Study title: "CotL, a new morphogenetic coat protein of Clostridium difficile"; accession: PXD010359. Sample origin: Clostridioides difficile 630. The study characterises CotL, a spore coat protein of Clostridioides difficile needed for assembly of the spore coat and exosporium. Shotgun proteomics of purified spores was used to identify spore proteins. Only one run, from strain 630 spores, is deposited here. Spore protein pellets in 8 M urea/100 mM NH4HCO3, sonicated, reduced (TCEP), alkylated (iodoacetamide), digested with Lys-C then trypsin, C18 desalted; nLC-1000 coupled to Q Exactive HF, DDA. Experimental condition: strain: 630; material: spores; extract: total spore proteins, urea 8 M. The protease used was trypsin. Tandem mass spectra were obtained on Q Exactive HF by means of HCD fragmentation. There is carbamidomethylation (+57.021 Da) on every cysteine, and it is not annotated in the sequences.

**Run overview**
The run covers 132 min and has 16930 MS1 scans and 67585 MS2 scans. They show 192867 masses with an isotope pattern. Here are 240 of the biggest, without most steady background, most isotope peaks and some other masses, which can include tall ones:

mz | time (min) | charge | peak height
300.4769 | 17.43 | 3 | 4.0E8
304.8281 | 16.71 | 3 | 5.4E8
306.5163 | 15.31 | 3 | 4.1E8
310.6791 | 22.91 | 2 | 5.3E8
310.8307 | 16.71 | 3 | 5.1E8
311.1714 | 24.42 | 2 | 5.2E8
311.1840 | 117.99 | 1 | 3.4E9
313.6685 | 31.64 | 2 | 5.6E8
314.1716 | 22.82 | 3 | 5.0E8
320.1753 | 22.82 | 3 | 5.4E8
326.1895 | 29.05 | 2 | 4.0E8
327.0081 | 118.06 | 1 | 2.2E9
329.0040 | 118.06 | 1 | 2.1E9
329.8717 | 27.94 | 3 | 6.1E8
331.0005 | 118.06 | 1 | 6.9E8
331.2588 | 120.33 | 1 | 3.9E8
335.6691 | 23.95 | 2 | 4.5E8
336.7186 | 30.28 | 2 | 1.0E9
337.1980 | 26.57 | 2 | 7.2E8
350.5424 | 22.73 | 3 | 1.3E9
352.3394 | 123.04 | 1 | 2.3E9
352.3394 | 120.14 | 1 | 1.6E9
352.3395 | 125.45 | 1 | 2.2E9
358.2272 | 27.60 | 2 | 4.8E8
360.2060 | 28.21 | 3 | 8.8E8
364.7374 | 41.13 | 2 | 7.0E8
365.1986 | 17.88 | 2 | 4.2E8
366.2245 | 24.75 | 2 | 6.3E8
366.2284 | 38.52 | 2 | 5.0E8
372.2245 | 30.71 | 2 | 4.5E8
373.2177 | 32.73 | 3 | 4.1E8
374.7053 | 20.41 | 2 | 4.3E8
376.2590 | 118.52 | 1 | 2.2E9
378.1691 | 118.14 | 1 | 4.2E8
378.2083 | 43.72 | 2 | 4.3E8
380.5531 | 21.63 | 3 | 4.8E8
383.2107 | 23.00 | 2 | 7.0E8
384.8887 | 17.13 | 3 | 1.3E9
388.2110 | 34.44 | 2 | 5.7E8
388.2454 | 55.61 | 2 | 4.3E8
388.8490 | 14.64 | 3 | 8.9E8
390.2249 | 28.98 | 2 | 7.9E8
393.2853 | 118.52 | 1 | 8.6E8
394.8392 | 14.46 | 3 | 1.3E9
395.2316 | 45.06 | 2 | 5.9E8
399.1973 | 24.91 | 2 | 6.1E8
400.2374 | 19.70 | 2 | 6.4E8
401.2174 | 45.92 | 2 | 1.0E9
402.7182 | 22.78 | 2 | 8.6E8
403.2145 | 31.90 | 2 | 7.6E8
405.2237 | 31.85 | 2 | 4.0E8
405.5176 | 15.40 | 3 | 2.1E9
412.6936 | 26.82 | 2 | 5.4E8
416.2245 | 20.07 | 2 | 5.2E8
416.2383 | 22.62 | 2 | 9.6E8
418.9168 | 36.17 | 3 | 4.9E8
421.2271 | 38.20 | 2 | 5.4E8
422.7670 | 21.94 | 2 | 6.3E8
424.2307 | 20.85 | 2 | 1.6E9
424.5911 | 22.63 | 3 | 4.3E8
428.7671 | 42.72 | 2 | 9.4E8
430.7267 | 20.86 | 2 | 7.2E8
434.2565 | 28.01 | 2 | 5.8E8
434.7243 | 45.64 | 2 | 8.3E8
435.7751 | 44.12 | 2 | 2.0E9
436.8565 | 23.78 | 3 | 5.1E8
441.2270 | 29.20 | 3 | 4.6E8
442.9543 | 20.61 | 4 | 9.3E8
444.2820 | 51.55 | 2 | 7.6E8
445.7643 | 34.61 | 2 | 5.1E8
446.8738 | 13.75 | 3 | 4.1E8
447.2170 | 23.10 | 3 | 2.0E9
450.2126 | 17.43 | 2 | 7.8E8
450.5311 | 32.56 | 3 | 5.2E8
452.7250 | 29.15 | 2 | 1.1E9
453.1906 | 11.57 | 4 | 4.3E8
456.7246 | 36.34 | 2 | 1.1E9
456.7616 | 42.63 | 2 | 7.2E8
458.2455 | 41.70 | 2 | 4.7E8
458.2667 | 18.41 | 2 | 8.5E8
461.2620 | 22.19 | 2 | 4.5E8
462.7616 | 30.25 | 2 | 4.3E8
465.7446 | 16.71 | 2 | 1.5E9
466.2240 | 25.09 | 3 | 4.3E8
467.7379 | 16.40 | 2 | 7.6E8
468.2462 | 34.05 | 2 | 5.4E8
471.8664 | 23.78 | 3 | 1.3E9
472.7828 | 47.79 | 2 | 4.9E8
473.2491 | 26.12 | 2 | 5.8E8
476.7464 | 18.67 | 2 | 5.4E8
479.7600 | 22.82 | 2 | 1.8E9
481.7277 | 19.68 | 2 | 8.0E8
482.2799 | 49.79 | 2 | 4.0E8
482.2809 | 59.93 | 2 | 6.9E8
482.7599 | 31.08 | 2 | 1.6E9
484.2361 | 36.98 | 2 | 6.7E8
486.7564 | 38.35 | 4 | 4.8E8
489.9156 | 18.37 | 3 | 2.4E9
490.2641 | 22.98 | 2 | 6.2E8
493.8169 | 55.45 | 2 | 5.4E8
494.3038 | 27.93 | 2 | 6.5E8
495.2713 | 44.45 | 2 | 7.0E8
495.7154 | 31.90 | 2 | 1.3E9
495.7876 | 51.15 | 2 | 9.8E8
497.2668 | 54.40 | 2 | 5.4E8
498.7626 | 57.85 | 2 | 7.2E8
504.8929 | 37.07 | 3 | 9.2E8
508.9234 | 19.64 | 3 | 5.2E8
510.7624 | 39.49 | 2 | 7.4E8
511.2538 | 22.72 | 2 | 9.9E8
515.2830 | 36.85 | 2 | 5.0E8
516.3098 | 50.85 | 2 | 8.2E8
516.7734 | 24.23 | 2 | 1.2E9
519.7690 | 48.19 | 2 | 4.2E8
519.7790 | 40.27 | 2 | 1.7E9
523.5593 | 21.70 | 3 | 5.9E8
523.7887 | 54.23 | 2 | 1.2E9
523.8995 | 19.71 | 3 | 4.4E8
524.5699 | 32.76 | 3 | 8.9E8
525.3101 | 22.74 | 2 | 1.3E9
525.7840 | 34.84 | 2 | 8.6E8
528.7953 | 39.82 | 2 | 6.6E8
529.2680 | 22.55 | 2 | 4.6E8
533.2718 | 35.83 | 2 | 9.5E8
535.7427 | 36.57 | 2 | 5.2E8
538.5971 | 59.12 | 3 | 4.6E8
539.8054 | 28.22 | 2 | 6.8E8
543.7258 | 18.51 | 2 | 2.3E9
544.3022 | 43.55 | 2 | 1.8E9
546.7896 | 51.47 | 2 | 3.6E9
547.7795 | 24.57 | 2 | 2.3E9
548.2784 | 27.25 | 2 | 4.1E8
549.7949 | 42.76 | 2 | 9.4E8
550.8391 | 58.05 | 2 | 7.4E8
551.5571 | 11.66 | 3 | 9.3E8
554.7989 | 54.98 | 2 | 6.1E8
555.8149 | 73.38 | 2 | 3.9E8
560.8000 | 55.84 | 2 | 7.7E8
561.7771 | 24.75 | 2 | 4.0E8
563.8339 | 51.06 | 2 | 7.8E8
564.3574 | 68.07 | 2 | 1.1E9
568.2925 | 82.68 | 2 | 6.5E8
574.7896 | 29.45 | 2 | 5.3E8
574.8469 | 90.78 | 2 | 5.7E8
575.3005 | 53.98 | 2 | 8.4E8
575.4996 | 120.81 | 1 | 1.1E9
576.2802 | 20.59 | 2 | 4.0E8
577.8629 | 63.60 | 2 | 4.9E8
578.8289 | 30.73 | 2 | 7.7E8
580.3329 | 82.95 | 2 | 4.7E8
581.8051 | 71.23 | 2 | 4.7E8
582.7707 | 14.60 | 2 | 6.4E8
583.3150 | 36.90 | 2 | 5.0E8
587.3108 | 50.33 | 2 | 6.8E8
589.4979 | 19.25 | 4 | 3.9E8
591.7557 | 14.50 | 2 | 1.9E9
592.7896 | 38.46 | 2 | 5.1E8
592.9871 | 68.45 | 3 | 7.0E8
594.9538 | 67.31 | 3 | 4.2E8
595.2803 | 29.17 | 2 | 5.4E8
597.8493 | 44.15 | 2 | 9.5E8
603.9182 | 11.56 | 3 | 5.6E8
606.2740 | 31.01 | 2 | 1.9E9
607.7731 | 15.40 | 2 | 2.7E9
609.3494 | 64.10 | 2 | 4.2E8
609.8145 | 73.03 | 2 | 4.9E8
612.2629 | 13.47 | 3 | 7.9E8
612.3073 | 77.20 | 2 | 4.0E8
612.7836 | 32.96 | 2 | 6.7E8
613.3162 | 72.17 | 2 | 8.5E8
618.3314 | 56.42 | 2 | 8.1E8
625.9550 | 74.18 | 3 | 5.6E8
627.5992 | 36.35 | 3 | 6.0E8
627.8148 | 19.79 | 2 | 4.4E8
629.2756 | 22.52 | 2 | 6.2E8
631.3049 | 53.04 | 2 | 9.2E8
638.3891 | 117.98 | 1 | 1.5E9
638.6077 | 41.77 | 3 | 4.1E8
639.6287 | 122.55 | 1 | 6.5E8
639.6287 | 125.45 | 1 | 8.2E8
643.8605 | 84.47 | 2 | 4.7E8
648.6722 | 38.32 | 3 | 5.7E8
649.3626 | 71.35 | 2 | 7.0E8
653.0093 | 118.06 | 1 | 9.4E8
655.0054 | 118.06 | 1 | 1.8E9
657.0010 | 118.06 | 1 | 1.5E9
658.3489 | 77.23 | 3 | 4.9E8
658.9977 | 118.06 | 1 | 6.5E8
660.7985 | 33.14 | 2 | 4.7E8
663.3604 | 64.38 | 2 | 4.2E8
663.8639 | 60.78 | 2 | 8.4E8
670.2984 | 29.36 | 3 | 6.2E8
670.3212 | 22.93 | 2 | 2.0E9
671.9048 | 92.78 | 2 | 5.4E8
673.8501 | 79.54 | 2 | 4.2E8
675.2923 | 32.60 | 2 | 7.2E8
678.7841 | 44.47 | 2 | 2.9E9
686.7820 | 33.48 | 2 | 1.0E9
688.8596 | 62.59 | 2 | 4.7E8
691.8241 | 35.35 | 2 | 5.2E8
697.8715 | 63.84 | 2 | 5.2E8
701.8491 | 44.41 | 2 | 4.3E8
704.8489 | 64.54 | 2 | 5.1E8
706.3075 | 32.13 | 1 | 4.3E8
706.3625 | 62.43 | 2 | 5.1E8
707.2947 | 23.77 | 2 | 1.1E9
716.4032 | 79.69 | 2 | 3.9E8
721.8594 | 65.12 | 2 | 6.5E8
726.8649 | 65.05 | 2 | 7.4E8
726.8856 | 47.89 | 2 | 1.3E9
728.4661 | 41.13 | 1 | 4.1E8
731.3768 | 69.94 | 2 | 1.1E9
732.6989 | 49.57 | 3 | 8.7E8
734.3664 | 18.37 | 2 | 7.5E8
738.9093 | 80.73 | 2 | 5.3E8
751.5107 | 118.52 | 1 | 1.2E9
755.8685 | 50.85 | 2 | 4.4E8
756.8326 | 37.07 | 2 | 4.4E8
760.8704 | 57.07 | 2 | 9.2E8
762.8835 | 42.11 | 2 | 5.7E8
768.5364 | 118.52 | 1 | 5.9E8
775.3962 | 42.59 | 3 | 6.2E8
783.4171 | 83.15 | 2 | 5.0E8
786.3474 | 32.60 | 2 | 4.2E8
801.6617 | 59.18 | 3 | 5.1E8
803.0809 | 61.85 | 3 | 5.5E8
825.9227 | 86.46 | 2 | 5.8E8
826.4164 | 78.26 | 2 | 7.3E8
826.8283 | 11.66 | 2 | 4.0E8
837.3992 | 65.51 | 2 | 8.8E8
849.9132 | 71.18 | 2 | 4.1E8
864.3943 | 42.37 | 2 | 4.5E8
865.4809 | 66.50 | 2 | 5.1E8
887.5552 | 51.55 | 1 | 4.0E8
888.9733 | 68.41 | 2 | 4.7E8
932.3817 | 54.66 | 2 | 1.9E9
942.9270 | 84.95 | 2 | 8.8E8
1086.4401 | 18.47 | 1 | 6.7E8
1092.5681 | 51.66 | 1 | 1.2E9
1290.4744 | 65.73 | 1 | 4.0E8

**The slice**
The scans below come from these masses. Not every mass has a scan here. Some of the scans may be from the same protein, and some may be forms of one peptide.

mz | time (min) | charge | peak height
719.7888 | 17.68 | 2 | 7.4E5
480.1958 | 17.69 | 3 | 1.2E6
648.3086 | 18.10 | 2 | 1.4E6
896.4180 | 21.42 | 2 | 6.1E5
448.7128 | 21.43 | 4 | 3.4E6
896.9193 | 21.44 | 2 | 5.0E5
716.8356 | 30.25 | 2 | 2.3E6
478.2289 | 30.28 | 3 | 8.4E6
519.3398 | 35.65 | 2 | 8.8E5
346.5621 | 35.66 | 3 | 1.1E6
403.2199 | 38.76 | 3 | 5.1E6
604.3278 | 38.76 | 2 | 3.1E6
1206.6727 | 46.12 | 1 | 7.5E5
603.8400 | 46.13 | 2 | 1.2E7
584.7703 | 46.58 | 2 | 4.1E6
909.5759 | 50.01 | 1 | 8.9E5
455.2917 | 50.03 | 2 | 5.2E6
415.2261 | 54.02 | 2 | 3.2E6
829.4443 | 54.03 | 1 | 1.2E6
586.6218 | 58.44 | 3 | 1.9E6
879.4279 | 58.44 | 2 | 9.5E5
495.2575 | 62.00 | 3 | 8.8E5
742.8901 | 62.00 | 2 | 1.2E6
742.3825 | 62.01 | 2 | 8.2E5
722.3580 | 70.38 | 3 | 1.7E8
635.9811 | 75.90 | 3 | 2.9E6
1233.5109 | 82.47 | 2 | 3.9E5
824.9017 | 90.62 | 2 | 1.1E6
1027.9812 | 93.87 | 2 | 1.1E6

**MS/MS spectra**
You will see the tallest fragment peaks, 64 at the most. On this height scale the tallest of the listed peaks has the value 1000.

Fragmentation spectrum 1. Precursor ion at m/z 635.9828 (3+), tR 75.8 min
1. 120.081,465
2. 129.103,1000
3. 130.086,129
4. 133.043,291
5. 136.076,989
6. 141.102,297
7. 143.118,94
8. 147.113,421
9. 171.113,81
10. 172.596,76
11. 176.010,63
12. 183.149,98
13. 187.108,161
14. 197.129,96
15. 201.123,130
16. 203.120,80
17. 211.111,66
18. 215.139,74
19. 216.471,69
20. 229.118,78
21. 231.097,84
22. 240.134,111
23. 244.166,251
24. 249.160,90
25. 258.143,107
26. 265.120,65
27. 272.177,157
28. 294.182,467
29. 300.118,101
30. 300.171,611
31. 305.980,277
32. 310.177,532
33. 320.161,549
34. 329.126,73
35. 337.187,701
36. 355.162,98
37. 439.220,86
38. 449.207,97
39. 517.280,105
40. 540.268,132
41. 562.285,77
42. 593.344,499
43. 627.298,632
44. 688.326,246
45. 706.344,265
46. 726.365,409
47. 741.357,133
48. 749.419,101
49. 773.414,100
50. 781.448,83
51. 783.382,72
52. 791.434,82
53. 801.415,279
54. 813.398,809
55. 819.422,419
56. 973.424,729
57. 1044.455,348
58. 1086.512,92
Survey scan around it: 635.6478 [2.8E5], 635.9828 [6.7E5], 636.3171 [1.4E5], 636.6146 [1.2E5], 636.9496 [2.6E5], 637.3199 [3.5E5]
Sequences that fit: {"EKDLYGIICSVSTEYK selected as M+1": "very high, 99%"}
From: Exported protein (CD630_13540, Q18BM0)
Ion assignments:
- y1-H2O, 129.103
- y1-NH3, 130.086
- immonium C(cam), 133.043
- immonium Y, 136.076
- int(GI-CO), 143.118
- y1, 147.113
- int(GI), 171.113
- int(SV), 187.108
- int(DL-CO), 201.123
- y3-H2O++, 211.111
- int(DL), 229.118
- int(TE), 231.097
- b2-H2O, 240.134
- b2, 258.143
- y2, 310.177
- b3-H2O, 355.162
- y3, 439.220
- y4, 540.268
- y5, 627.298
- b6-H2O, 688.326
- b6, 706.344
- y6, 726.365
- a7, 791.434
- b7-H2O, 801.415
- y7, 813.398
- b7, 819.422
- y8, 973.424
- y9, 1086.512

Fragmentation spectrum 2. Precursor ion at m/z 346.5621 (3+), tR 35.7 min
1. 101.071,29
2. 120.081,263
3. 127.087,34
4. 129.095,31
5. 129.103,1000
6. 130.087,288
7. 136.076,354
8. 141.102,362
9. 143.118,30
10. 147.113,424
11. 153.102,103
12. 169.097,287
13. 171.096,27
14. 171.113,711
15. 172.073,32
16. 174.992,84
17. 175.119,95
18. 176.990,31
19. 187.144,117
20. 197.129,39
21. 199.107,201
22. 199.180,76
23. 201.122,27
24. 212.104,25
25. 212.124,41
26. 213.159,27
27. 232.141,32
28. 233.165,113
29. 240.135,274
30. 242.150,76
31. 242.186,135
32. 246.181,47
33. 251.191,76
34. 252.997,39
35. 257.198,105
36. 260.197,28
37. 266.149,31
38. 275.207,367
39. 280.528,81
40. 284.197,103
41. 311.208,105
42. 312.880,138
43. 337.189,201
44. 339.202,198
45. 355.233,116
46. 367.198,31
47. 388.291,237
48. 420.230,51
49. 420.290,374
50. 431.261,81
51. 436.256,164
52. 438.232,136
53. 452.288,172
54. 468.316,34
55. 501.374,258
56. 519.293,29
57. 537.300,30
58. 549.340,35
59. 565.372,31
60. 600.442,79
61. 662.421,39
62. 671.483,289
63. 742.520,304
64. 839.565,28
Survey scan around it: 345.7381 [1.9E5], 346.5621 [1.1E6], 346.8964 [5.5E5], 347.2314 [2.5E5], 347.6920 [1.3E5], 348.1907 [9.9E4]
Sequences that fit: {"TPPAAVLIKK": "very high, 99%"}
From: Large ribosomal subunit protein uL11 (rplK, Q18CE5)
Ion assignments:
- y1-H2O, 129.103
- y1-NH3, 130.087
- int(PA-CO), 141.102
- y1, 147.113
- int(PA), 169.097
- a2, 171.113
- b2, 199.107
- int(VL), 213.159
- int(PAA), 240.135
- int(AAV), 242.150
- int(IK), 242.186
- y4++, 251.191
- y2-H2O, 257.198
- int(PPA), 266.149
- y2, 275.207
- y8+++, 280.528
- int(AVL), 284.197
- y9+++, 312.880
- int(PPAA), 337.189
- a4, 339.202
- int(AAVL), 355.233
- b4, 367.198
- y3, 388.291
- b5-H2O, 420.230
- y8++, 420.290
- int(PPAAV), 436.256
- b5, 438.232
- int(PAAVL), 452.288
- y4, 501.374
- b6-H2O, 519.293
- b6, 537.300
- int(PPAAVL), 549.340
- int(PAAVLI), 565.372
- y5, 600.442
- y6, 671.483
- y7, 742.520
- y8, 839.565

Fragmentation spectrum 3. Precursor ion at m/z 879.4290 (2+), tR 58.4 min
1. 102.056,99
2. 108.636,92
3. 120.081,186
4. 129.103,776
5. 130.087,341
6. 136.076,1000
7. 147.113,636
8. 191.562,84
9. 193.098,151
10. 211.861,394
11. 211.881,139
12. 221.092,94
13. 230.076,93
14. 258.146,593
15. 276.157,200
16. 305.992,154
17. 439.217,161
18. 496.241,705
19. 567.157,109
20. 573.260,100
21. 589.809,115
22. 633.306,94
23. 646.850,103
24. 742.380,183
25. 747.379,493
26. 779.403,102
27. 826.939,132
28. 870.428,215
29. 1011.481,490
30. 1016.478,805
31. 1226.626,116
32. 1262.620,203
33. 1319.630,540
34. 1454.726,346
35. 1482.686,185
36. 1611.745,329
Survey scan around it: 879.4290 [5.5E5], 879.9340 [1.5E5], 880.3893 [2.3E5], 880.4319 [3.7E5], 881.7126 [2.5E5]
Sequences that fit: {"EAYNLRPGDFVGYEK": "very high, 99%"}
From: Exported protein (CD630_13540, Q18BM0)
Ion assignments:
- a1, 102.056
- immonium F, 120.081
- y1-H2O, 129.103
- y1-NH3, 130.087
- immonium Y, 136.076
- y1, 147.113
- int(GY-CO), 193.098
- int(GY), 221.092
- y2-H2O, 258.146
- y2, 276.157
- y3, 439.217
- y4, 496.241
- b5-H2O, 573.260
- y6, 742.380
- b6, 747.379
- p-H2O++, 870.428
- y9, 1011.481
- b9, 1016.478
- b11, 1262.620
- b12, 1319.630
- b13, 1482.686
- b14, 1611.745

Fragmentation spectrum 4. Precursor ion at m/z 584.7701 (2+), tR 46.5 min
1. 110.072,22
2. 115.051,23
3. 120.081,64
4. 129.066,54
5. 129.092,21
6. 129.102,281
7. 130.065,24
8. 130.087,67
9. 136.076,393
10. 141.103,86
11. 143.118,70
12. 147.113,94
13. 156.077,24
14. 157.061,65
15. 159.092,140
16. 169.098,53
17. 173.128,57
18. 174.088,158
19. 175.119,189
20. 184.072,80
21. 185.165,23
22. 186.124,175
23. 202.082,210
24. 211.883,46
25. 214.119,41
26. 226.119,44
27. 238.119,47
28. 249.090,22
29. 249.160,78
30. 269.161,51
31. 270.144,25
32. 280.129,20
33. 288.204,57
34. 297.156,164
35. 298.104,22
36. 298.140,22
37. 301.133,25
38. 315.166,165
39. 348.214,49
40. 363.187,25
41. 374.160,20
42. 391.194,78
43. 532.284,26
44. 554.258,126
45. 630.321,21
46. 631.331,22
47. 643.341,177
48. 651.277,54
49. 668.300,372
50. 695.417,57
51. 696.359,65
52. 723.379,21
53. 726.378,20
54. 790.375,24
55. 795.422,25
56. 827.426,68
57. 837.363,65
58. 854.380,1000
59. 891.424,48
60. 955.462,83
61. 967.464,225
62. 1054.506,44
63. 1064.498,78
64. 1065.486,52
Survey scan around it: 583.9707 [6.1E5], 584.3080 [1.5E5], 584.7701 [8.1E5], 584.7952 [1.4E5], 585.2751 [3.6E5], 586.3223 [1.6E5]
Sequences that fit: {"NSIWNYSER": "very high, 99%"}
From: Exported protein (CD630_13540, Q18BM0)
Ion assignments:
- immonium Y, 136.076
- immonium W, 159.092
- a2, 174.088
- y1, 175.119
- b2-H2O, 184.072
- b2, 202.082
- b3-H2O, 297.156
- b3-NH3, 298.140
- b3, 315.166
- y3, 391.194
- y4, 554.258
- y5-NH3, 651.277
- y5, 668.300
- y6, 854.380
- y7, 967.464

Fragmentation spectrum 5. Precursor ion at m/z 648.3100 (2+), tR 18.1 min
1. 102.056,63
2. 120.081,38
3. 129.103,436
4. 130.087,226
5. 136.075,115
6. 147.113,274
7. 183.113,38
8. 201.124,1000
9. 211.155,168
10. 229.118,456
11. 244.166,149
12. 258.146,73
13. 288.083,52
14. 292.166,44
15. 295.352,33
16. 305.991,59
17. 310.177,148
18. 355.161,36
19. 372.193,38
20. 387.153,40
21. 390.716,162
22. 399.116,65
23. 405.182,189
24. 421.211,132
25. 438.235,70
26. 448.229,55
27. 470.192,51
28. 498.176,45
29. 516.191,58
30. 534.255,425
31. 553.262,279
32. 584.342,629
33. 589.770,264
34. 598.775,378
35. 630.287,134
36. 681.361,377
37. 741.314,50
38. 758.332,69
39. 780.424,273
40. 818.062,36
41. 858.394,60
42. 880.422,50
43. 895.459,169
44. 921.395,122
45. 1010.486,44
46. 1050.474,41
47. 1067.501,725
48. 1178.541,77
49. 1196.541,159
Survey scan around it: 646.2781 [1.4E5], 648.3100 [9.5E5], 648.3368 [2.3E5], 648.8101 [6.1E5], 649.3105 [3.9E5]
Sequences that fit: {"VEGDDVKDQYK": "very high, 99%"}
From: Exported protein (CD630_13540, Q18BM0)
Ion assignments:
- immonium E, 102.056
- y1-H2O, 129.103
- y1-NH3, 130.087
- immonium Y, 136.075
- y1, 147.113
- a2, 201.124
- b2, 229.118
- a3, 258.146
- int(GDD), 288.083
- y2-H2O, 292.166
- y2, 310.177
- int(GDDV), 387.153
- y6++, 390.716
- y3-NH3, 421.211
- y3, 438.235
- y7++, 448.229
- b5, 516.191
- y9++, 534.255
- y4, 553.262
- y10-H2O++, 589.770
- y10++, 598.775
- y5, 681.361
- y6, 780.424
- b8, 858.394
- y7, 895.459
- y8, 1010.486
- y9-NH3, 1050.474
- y9, 1067.501
- y10-H2O, 1178.541
- y10, 1196.541

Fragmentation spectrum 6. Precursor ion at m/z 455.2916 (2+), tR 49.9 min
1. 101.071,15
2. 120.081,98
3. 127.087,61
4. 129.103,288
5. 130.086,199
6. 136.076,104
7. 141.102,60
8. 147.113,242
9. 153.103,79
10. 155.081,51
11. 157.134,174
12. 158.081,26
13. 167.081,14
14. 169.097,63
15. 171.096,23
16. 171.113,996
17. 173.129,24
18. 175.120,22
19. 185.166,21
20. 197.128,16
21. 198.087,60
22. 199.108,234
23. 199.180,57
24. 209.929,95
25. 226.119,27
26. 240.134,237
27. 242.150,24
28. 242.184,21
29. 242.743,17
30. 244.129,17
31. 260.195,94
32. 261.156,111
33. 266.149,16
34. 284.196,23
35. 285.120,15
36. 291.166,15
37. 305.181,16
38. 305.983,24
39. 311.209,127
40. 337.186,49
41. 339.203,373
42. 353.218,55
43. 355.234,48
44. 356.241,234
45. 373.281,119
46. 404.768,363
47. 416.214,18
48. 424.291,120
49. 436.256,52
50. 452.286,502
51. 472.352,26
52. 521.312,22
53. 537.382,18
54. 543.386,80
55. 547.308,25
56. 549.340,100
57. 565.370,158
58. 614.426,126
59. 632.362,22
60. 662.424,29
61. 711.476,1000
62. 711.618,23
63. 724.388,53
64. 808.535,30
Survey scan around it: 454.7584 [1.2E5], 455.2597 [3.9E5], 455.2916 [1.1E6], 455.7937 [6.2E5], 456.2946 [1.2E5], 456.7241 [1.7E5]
Relative to scan 2, this peptide measures about 128.10 Da lighter. Shared peaks include scan 2's b2 and y1. Moved by the same mass: scan 2's y3 to 260.195 (y2 here), y4 to 373.281 (y3 here), y5 to 472.352 (y4 here), y6 to 543.386 (y5 here), y7 to 614.426 (y6 here).
Sequences that fit: {"TPPAAVLIK": "very high, 99%"}
From: Large ribosomal subunit protein uL11 (rplK, Q18CE5)
Ion assignments:
- y1-H2O, 129.103
- y1-NH3, 130.086
- int(PA-CO), 141.102
- y1, 147.113
- int(PA), 169.097
- a2, 171.113
- b2, 199.108
- int(PAA), 240.134
- int(AAV), 242.150
- y2, 260.195
- int(PPA), 266.149
- int(AVL), 284.196
- int(PPAA), 337.186
- int(PAAV), 339.203
- int(AAVL), 355.234
- y7++, 356.241
- y3, 373.281
- y8++, 404.768
- int(PPAAV), 436.256
- int(PAAVL), 452.286
- y4, 472.352
- y5, 543.386
- int(PPAAVL), 549.340
- int(PAAVLI), 565.370
- y6, 614.426
- y7, 711.476
- y8, 808.535

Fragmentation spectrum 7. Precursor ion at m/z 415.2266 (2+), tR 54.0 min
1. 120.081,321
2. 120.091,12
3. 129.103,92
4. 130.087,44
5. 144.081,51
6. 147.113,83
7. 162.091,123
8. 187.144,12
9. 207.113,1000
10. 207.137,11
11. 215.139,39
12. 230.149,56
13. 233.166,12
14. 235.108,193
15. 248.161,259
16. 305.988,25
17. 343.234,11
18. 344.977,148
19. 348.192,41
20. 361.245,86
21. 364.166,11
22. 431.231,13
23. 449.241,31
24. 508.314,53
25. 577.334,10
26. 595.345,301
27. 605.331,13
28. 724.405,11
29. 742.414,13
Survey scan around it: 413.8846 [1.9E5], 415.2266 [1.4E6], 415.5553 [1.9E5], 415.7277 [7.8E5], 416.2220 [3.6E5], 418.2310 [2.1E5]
Sequences that fit: {"SFSFITK": "very high, 99%"}
From: Large ribosomal subunit protein uL11 (rplK, Q18CE5)
Ion assignments:
- immonium F, 120.081
- y1-H2O, 129.103
- y1-NH3, 130.087
- y1, 147.113
- int(IT-CO), 187.144
- a2, 207.113
- int(IT), 215.139
- y2-H2O, 230.149
- b2, 235.108
- y2, 248.161
- y3-H2O, 343.234
- int(SFI), 348.192
- y3, 361.245
- int(SFIT), 449.241
- y4, 508.314
- y5-H2O, 577.334
- y5, 595.345
- y6-H2O, 724.405
- y6, 742.414

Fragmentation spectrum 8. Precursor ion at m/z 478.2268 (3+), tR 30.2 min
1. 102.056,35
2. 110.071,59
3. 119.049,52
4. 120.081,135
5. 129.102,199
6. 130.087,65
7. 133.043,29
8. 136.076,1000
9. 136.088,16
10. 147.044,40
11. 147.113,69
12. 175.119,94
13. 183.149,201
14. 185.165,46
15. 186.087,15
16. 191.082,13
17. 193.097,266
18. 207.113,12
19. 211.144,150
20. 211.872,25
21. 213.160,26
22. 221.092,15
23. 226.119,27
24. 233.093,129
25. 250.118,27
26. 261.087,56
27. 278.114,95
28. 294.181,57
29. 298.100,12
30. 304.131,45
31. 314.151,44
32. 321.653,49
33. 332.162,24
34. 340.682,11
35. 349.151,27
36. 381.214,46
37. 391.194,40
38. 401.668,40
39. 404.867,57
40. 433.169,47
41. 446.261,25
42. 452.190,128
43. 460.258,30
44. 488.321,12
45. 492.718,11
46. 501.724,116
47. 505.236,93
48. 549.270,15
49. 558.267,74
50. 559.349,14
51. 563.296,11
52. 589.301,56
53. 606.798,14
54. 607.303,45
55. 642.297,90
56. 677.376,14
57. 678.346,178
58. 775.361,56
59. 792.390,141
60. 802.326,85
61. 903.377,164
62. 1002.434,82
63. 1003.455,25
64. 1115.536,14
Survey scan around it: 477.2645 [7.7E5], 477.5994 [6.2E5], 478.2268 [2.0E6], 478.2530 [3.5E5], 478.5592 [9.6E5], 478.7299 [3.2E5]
Sequences that fit: {"GYPLVTCHNTDR": "very high, 99%"}
From: Exported protein (CD630_13540, Q18BM0)
Ion assignments:
- immonium H, 110.071
- immonium C(cam), 133.043
- immonium Y, 136.076
- y1, 175.119
- int(PL-CO), 183.149
- int(LV-CO), 185.165
- a2, 193.097
- int(PL), 211.144
- int(LV), 213.160
- b2, 221.092
- y5++, 321.653
- y3, 391.194
- y6++, 401.668
- y10+++, 404.867
- y7++, 452.190
- y8-H2O++, 492.718
- y8++, 501.724
- y4, 505.236
- y9-H2O++, 549.270
- y9++, 558.267
- y10++, 606.798
- y5, 642.297
- y6, 802.326
- y7, 903.377
- y8, 1002.434
- y9, 1115.536

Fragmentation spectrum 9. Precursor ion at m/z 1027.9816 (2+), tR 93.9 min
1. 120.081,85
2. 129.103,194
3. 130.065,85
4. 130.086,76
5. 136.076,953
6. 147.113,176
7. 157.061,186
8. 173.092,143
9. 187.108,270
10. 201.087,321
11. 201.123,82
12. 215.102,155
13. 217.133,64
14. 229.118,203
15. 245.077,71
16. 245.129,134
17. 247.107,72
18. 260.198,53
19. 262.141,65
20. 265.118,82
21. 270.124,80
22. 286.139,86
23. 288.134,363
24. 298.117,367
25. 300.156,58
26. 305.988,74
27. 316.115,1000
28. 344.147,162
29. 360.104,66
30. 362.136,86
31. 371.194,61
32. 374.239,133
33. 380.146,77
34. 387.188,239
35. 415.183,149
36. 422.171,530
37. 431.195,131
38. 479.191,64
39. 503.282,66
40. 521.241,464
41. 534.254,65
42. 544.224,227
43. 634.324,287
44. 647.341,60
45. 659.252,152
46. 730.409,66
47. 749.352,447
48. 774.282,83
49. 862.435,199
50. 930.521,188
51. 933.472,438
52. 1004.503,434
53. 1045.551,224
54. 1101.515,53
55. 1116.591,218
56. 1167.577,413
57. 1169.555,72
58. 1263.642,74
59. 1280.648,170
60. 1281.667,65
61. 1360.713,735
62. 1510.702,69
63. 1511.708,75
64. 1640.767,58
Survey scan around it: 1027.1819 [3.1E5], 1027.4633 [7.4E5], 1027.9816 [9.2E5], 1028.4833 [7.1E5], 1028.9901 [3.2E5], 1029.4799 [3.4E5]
Sequences that fit: {"EWYTDPFADSLNLENIK": "high, 90%"}
From: Exported protein (CD630_13540, Q18BM0)
Ion assignments:
- immonium F, 120.081
- y1-H2O, 129.103
- y1-NH3, 130.086
- immonium Y, 136.076
- y1, 147.113
- y2, 260.198
- a2, 288.134
- b2-H2O, 298.117
- int(YTD-H2O), 362.136
- y3, 374.239
- int(YTD), 380.146
- int(ADSL), 387.188
- int(DPFA), 431.195
- b3, 479.191
- y4, 503.282
- y6, 730.409
- y8, 930.521
- y9, 1045.551
- y10, 1116.591
- y11, 1263.642
- y12, 1360.713
Probable second peptide in the scan: AEDVEDDLYAAIDIVCDK (2+, m/z 1027.47): b2 201.087, y2 262.141, b3 316.115, b4 415.183, y3 422.171, y4 521.241, b5 544.224, y5 634.324, b6 659.252, y6 749.352, b7 774.282, y7 862.435, y8 933.472, y9 1004.503, y10 1167.577, y11 1280.648, y13 1510.702

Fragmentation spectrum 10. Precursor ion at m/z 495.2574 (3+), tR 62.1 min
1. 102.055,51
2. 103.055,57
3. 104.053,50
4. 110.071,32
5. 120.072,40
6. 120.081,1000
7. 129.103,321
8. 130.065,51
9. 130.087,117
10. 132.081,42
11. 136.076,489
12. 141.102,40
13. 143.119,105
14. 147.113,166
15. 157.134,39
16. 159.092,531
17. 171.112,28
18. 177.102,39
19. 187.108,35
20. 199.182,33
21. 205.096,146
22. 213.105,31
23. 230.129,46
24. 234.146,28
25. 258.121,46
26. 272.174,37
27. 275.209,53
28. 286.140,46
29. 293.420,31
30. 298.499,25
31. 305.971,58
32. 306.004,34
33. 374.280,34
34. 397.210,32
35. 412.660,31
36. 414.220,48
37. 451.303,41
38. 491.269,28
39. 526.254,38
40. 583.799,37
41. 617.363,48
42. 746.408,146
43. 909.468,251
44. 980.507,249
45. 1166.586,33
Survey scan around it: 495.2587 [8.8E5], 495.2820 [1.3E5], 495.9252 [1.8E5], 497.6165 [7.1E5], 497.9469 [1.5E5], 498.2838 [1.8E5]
Sequences that fit: {"FGLWAYENEVKK": "very high, 99%"}
From: Exported protein (CD630_13540, Q18BM0)
Ion assignments:
- immonium E, 102.055
- immonium F, 120.081
- y1-H2O, 129.103
- y1-NH3, 130.087
- immonium Y, 136.076
- int(GL-CO), 143.119
- y1, 147.113
- immonium W, 159.092
- int(GL), 171.112
- a2, 177.102
- b2, 205.096
- y2, 275.209
- y3, 374.280
- y9++, 583.799
- y5, 617.363
- y6, 746.408
- y7, 909.468
- y8, 980.507
- y9, 1166.586

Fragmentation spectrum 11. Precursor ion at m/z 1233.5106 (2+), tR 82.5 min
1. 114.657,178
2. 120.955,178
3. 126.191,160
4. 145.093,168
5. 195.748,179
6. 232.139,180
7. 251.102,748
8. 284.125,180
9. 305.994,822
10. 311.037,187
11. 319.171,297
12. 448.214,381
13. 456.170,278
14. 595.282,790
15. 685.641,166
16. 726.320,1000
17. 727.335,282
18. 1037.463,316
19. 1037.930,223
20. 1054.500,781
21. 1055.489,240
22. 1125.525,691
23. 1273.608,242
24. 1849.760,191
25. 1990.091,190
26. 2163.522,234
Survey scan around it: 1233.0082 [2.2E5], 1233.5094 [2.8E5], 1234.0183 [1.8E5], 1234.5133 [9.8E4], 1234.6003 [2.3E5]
Sequences that fit: {"DYNPEGGDCANFASQIMFESGR selected as M+1": "high, 90%"}
From: Exported protein (CD630_13540, Q18BM0)
Ion assignments:
- y2, 232.139
- a2, 251.102
- int(PEG), 284.125
- y3, 319.171
- y4, 448.214
- int(PEGGD), 456.170
- y5, 595.282
- y6, 726.320
- y9-NH3, 1037.463
- y9, 1054.500
- y10, 1125.525

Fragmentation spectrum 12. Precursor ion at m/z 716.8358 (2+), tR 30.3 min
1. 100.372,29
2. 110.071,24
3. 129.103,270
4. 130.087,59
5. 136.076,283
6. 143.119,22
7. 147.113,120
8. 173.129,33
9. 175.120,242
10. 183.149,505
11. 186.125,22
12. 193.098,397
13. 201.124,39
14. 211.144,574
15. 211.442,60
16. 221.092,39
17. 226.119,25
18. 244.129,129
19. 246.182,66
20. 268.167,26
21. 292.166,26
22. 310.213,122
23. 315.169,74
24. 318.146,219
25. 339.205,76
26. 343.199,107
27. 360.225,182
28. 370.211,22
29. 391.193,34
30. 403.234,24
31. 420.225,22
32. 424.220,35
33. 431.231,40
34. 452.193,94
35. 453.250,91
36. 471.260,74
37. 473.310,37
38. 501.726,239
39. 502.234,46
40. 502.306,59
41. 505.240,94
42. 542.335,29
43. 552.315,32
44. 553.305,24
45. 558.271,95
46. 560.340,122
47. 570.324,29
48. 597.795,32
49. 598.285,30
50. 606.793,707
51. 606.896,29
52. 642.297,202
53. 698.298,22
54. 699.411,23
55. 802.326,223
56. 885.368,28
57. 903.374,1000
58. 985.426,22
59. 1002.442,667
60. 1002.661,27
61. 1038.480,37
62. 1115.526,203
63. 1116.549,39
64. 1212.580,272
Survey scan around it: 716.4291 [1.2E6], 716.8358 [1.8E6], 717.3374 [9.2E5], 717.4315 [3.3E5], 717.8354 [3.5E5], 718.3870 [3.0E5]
The same neutral mass as scan 8, in a different charge state and at about the same time. The peaks in common include scan 8's y6, y7, y7++, y8, y8++, y9, y9++ and y10++.
Sequences that fit: {"GYPLVTCHNTDR": "very high, 99%"}
From: Exported protein (CD630_13540, Q18BM0)
Ion assignments:
- immonium H, 110.071
- immonium Y, 136.076
- int(VT-CO), 173.129
- y1, 175.120
- int(PL-CO), 183.149
- a2, 193.098
- int(VT), 201.124
- int(PL), 211.144
- b2, 221.092
- int(PLV), 310.213
- b3, 318.146
- y3, 391.193
- a4, 403.234
- b4, 431.231
- y7++, 452.193
- y8++, 501.726
- y4, 505.240
- y9++, 558.271
- y10-H2O++, 597.795
- y10-NH3++, 598.285
- y10++, 606.793
- y5, 642.297
- y6, 802.326
- y7-H2O, 885.368
- y7, 903.374
- y8-NH3, 985.426
- y8, 1002.442
- y9, 1115.526
- y10, 1212.580

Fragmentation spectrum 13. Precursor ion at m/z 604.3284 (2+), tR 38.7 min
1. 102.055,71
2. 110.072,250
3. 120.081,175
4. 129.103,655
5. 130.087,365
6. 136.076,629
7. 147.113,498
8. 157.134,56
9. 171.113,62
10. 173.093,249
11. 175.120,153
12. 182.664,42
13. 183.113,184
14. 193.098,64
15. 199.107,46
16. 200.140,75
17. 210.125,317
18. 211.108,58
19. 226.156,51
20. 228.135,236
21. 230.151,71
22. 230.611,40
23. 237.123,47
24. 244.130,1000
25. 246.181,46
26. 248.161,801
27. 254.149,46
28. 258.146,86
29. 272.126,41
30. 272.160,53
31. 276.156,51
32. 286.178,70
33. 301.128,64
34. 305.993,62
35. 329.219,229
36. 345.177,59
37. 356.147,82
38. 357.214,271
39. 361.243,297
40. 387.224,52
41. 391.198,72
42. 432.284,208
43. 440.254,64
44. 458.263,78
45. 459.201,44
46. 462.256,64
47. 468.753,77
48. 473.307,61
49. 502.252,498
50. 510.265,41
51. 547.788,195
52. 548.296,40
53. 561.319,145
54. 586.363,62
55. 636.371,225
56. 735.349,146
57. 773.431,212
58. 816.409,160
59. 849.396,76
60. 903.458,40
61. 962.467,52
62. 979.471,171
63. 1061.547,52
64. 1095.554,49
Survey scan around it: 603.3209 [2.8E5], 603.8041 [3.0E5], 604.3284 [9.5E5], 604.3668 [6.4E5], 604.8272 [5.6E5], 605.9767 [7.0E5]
Sequences that fit: {"IGTYHYLNVK": "very high, 98%"}
From: Exported protein (CD630_13540, Q18BM0)
Ion assignments:
- immonium H, 110.072
- y1-H2O, 129.103
- y1-NH3, 130.087
- immonium Y, 136.076
- y1, 147.113
- b2, 171.113
- y2, 246.181
- b3-H2O, 254.149
- b3, 272.160
- y6++, 387.224
- int(YLN), 391.198
- int(GTYH), 459.201
- y7++, 468.753
- y4, 473.307
- y8-H2O++, 510.265
- y9++, 547.788
- y5, 636.371
- b6, 735.349
- y6, 773.431
- b8, 962.467
- b9, 1061.547

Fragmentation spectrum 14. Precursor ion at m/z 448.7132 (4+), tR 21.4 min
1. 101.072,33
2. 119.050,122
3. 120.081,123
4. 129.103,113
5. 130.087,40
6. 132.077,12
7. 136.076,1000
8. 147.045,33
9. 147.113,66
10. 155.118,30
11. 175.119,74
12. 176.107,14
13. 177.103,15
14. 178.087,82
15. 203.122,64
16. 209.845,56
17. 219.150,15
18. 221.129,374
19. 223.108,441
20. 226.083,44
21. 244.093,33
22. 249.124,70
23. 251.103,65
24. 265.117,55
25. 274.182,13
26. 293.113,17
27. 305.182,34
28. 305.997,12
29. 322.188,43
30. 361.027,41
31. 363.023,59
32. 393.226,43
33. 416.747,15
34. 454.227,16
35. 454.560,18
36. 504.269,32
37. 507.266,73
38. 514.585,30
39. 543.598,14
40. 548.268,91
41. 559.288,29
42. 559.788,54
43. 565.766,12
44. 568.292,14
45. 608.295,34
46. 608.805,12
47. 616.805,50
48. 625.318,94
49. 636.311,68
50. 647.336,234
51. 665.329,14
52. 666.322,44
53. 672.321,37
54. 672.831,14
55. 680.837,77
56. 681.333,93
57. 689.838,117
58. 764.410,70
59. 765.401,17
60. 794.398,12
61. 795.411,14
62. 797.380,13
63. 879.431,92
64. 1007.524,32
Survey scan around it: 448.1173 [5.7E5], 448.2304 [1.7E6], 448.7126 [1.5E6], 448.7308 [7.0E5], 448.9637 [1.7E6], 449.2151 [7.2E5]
Sequences that fit: {"YSYENQKDKENAFR": "very high, 99%"}
From: Exported protein (CD630_13540, Q18BM0)
Ion assignments:
- immonium Q, 101.072
- immonium F, 120.081
- immonium Y, 136.076
- y1, 175.119
- a2, 223.108
- int(EN-H2O), 226.083
- int(EN), 244.093
- b2, 251.103
- int(YE-CO), 265.117
- int(YE), 293.113
- y2, 322.188
- y3, 393.226
- y8++, 504.269
- y4, 507.266
- y12+++, 514.585
- y13+++, 543.598
- y9-H2O++, 559.288
- y9-NH3++, 559.788
- y9++, 568.292
- y10-NH3++, 616.805
- y10++, 625.318
- y5, 636.311
- y11-H2O++, 680.837
- y11-NH3++, 681.333
- y11++, 689.838
- y6, 764.410
- y7, 879.431
- y8, 1007.524

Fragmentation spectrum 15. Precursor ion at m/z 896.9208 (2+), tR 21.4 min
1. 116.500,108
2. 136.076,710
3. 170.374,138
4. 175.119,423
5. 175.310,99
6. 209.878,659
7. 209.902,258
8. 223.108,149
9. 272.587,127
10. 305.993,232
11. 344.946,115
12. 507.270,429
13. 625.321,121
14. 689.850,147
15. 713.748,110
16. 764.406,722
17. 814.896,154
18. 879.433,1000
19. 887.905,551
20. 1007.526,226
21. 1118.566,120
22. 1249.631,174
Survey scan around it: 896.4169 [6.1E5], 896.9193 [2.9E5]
Sequences that fit: {"YSYENQKDKENAFR selected as M+1": "very high, 99%"}
From: Exported protein (CD630_13540, Q18BM0)
Ion assignments:
- immonium Y, 136.076
- y1, 175.119
- a2, 223.108
- y4, 507.270
- y10++, 625.321
- y11++, 689.850
- y6, 764.406
- y13++, 814.896
- y7, 879.433
- p-NH3++, 887.905
- y8, 1007.526
- y9-NH3, 1118.566
- y10, 1249.631

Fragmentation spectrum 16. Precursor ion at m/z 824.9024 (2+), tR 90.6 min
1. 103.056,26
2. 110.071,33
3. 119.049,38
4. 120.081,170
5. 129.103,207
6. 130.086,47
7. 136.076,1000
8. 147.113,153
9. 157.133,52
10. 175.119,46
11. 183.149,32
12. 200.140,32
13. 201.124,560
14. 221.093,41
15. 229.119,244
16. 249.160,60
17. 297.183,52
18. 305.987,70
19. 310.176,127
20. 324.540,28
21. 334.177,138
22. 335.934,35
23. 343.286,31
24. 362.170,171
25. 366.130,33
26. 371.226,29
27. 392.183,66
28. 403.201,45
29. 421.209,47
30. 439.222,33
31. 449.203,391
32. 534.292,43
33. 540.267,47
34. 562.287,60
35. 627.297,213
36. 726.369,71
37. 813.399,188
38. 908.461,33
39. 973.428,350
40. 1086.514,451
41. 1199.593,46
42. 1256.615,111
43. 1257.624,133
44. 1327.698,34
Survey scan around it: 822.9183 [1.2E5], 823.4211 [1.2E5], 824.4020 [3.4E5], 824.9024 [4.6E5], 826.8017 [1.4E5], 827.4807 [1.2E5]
Sequences that fit: {"DLYGIICSVSTEYK selected as M+1": "very high, 99%"}
From: Exported protein (CD630_13540, Q18BM0)
Ion assignments:
- y1-H2O, 129.103
- y1-NH3, 130.086
- immonium Y, 136.076
- y1, 147.113
- a2, 201.124
- int(YG), 221.093
- b2, 229.119
- y2, 310.176
- int(LYG), 334.177
- b3, 392.183
- y3-H2O, 421.209
- y3, 439.222
- b4, 449.203
- a5, 534.292
- y4, 540.267
- b5, 562.287
- y5, 627.297
- y6, 726.369
- y7, 813.399
- y8, 973.428
- y9, 1086.514
- y10, 1199.593
- y11, 1256.615
- y11 isotope, 1257.624

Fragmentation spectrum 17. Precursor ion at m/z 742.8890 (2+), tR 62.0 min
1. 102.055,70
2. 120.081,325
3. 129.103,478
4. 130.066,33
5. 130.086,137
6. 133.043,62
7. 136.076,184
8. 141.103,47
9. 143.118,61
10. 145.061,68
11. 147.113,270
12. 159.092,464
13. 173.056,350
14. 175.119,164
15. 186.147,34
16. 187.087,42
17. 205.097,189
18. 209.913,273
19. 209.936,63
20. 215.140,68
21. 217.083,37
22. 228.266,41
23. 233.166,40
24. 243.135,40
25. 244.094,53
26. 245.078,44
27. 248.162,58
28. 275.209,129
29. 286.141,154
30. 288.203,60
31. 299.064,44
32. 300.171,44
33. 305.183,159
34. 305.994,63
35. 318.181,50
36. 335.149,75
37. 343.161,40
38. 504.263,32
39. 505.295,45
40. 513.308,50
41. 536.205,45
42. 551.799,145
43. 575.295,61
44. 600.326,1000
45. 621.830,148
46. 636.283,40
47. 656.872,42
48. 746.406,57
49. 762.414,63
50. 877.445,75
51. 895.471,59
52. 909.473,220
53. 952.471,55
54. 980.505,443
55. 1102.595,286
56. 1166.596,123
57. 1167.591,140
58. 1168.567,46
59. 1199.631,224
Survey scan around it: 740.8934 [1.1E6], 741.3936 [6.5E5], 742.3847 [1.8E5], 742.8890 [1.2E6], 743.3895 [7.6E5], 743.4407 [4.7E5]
Sequences that fit: {"FGLWAYENEVKK selected as M+1": "high, 90%"}
From: Exported protein (CD630_13540, Q18BM0)
Ion assignments:
- immonium E, 102.055
- immonium F, 120.081
- y1-H2O, 129.103
- y1-NH3, 130.086
- immonium Y, 136.076
- y1, 147.113
- immonium W, 159.092
- b2-H2O, 187.087
- b2, 205.097
- int(EN), 244.094
- y2, 275.209
- b3-H2O, 300.171
- b3, 318.181
- int(NEV), 343.161
- b4, 504.263
- b5, 575.295
- y6, 746.406
- y7, 909.473
- y8, 980.505
- y9, 1166.596
- y9 isotope, 1167.591

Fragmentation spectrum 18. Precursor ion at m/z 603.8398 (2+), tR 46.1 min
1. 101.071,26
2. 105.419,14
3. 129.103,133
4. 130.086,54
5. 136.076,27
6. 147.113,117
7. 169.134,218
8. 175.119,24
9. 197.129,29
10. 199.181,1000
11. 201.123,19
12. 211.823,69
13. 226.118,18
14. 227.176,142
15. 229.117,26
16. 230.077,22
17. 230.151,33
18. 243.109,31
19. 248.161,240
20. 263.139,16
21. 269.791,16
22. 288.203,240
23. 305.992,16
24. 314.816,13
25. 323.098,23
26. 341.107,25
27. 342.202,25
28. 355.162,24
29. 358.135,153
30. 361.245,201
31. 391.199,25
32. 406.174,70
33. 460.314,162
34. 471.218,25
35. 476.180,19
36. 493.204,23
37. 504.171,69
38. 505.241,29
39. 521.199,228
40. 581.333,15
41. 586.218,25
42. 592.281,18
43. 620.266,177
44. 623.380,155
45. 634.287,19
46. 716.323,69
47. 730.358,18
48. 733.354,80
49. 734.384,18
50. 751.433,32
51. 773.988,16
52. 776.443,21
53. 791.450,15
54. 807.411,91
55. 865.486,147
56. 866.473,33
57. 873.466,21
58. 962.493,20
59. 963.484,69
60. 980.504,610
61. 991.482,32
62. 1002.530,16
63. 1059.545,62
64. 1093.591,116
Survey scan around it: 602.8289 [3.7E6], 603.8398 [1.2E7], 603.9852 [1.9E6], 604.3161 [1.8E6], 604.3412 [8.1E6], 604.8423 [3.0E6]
Sequences that fit: {"IIDNQYVITK": "very high, 99%"}
From: Exported protein (CD630_13540, Q18BM0)
Ion assignments:
- immonium Q, 101.071
- y1-H2O, 129.103
- y1-NH3, 130.086
- immonium Y, 136.076
- y1, 147.113
- a2, 199.181
- int(ID-CO), 201.123
- b2, 227.176
- int(ID), 229.117
- int(DN), 230.077
- y2-H2O, 230.151
- int(NQ), 243.109
- y2, 248.161
- int(YV), 263.139
- b3, 342.202
- int(DNQ), 358.135
- y3, 361.245
- int(QYV), 391.199
- int(NQY), 406.174
- y4, 460.314
- int(IDNQ), 471.218
- int(NQYV), 505.241
- int(DNQY), 521.199
- y5, 623.380
- y6, 751.433
- y7, 865.486
- y8-H2O, 962.493
- y8-NH3, 963.484
- y8, 980.504
- y9, 1093.591

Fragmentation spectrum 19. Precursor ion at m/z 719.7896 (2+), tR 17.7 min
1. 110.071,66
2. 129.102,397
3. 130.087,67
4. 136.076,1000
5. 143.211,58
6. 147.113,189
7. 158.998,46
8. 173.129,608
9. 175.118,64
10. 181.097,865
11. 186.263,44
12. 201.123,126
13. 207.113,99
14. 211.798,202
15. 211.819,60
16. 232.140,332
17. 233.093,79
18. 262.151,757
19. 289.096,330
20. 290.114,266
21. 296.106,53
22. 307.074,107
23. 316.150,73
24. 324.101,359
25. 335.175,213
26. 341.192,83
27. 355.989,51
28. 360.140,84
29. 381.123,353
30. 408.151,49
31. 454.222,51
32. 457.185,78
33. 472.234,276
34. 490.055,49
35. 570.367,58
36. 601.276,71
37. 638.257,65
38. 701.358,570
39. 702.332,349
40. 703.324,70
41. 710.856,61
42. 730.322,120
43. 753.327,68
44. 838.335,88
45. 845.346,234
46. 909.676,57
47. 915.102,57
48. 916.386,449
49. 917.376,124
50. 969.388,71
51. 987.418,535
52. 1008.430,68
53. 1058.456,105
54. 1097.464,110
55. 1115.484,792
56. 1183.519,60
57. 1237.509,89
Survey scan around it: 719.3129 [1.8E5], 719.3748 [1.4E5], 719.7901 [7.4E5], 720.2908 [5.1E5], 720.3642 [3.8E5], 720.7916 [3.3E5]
Sequences that fit: {"YCGAAADEEHGMK": "very high, 99%"}
From: Exported protein (CD630_13540, Q18BM0)
Ion assignments:
- immonium H, 110.071
- y1-H2O, 129.102
- y1-NH3, 130.087
- immonium Y, 136.076
- y1, 147.113
- int(CGA), 289.096
- a2, 296.106
- b2, 324.101
- y3, 335.175
- b3, 381.123
- y4-H2O, 454.222
- y4, 472.234
- y5, 601.276
- y12++, 638.257
- y6, 730.322
- y7, 845.346
- y8, 916.386
- y9, 987.418
- y10, 1058.456
- y11-H2O, 1097.464
- y11, 1115.484

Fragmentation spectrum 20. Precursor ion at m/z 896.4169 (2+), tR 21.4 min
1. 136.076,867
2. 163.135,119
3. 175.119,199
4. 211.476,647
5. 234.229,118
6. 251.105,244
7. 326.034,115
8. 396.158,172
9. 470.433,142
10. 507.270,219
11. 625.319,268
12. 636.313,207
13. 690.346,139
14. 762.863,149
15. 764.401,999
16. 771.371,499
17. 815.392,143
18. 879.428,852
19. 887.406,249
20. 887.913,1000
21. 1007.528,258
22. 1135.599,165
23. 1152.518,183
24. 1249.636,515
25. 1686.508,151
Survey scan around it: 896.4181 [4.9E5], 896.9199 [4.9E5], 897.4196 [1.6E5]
The same neutral mass as scan 14, in a different charge state and at about the same time. Shared peaks include scan 14's b2, y1, y4, y5, y6, y7, y8 and y10++.
Sequences that fit: {"YSYENQKDKENAFR": "very high, 99%"}
From: Exported protein (CD630_13540, Q18BM0)
Ion assignments:
- immonium Y, 136.076
- y1, 175.119
- b2, 251.105
- b3-H2O, 396.158
- y4, 507.270
- y10++, 625.319
- y5, 636.313
- y12-NH3++, 762.863
- y6, 764.401
- y12++, 771.371
- y7, 879.428
- p-H2O++, 887.406
- p-NH3++, 887.913
- y8, 1007.528
- y9, 1135.599
- y10, 1249.636

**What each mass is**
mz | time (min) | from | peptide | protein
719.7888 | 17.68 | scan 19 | YCGAAADEEHGMK | Exported protein (Q18BM0)
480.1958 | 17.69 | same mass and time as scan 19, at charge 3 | YCGAAADEEHGMK | Exported protein (Q18BM0)
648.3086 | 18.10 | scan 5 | VEGDDVKDQYK | Exported protein (Q18BM0)
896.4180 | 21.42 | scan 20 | YSYENQKDKENAFR | Exported protein (Q18BM0)
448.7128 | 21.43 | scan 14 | YSYENQKDKENAFR | Exported protein (Q18BM0)
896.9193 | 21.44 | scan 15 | YSYENQKDKENAFR selected as M+1 | Exported protein (Q18BM0)
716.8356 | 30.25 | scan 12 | GYPLVTCHNTDR | Exported protein (Q18BM0)
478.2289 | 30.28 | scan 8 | GYPLVTCHNTDR | Exported protein (Q18BM0)
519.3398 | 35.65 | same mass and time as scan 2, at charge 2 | TPPAAVLIKK | rplK
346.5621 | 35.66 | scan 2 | TPPAAVLIKK | rplK
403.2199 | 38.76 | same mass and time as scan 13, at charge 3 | IGTYHYLNVK | Exported protein (Q18BM0)
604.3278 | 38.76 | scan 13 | IGTYHYLNVK | Exported protein (Q18BM0)
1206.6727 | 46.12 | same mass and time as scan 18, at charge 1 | IIDNQYVITK | Exported protein (Q18BM0)
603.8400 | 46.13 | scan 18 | IIDNQYVITK | Exported protein (Q18BM0)
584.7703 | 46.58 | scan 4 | NSIWNYSER | Exported protein (Q18BM0)
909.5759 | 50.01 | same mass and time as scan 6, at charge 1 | TPPAAVLIK | rplK
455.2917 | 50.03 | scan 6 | TPPAAVLIK | rplK
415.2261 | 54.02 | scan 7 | SFSFITK | rplK
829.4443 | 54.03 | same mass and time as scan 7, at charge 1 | SFSFITK | rplK
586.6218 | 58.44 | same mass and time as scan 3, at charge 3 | EAYNLRPGDFVGYEK | Exported protein (Q18BM0)
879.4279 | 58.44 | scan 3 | EAYNLRPGDFVGYEK | Exported protein (Q18BM0)
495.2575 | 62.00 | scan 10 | FGLWAYENEVKK | Exported protein (Q18BM0)
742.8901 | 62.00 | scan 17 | FGLWAYENEVKK selected as M+1 | Exported protein (Q18BM0)
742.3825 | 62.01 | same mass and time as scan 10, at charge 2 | FGLWAYENEVKK | Exported protein (Q18BM0)
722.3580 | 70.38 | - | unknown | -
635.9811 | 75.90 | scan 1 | EKDLYGIICSVSTEYK selected as M+1 | Exported protein (Q18BM0)
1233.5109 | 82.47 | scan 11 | DYNPEGGDCANFASQIMFESGR selected as M+1 | Exported protein (Q18BM0)
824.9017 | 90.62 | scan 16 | DLYGIICSVSTEYK selected as M+1 | Exported protein (Q18BM0)
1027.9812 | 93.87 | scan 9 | EWYTDPFADSLNLENIK | Exported protein (Q18BM0)

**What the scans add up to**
- Scans 1, 3, 4, 5, 8, 9, 10, 11, 12, 13, 14, 15, 16, 17, 18, 19 and 20: 13 peptides of Exported protein (CD630_13540, Q18BM0). These scans cover residues 49-59, 91-102, 133-199, 231-243, 250-271, 275-283, 319-333 and 350-361 of its 384 residues.
- Scans 2, 6 and 7: 3 peptides of Large ribosomal subunit protein uL11 (rplK, Q18CE5). These scans cover residues 65-81 of its 141 residues.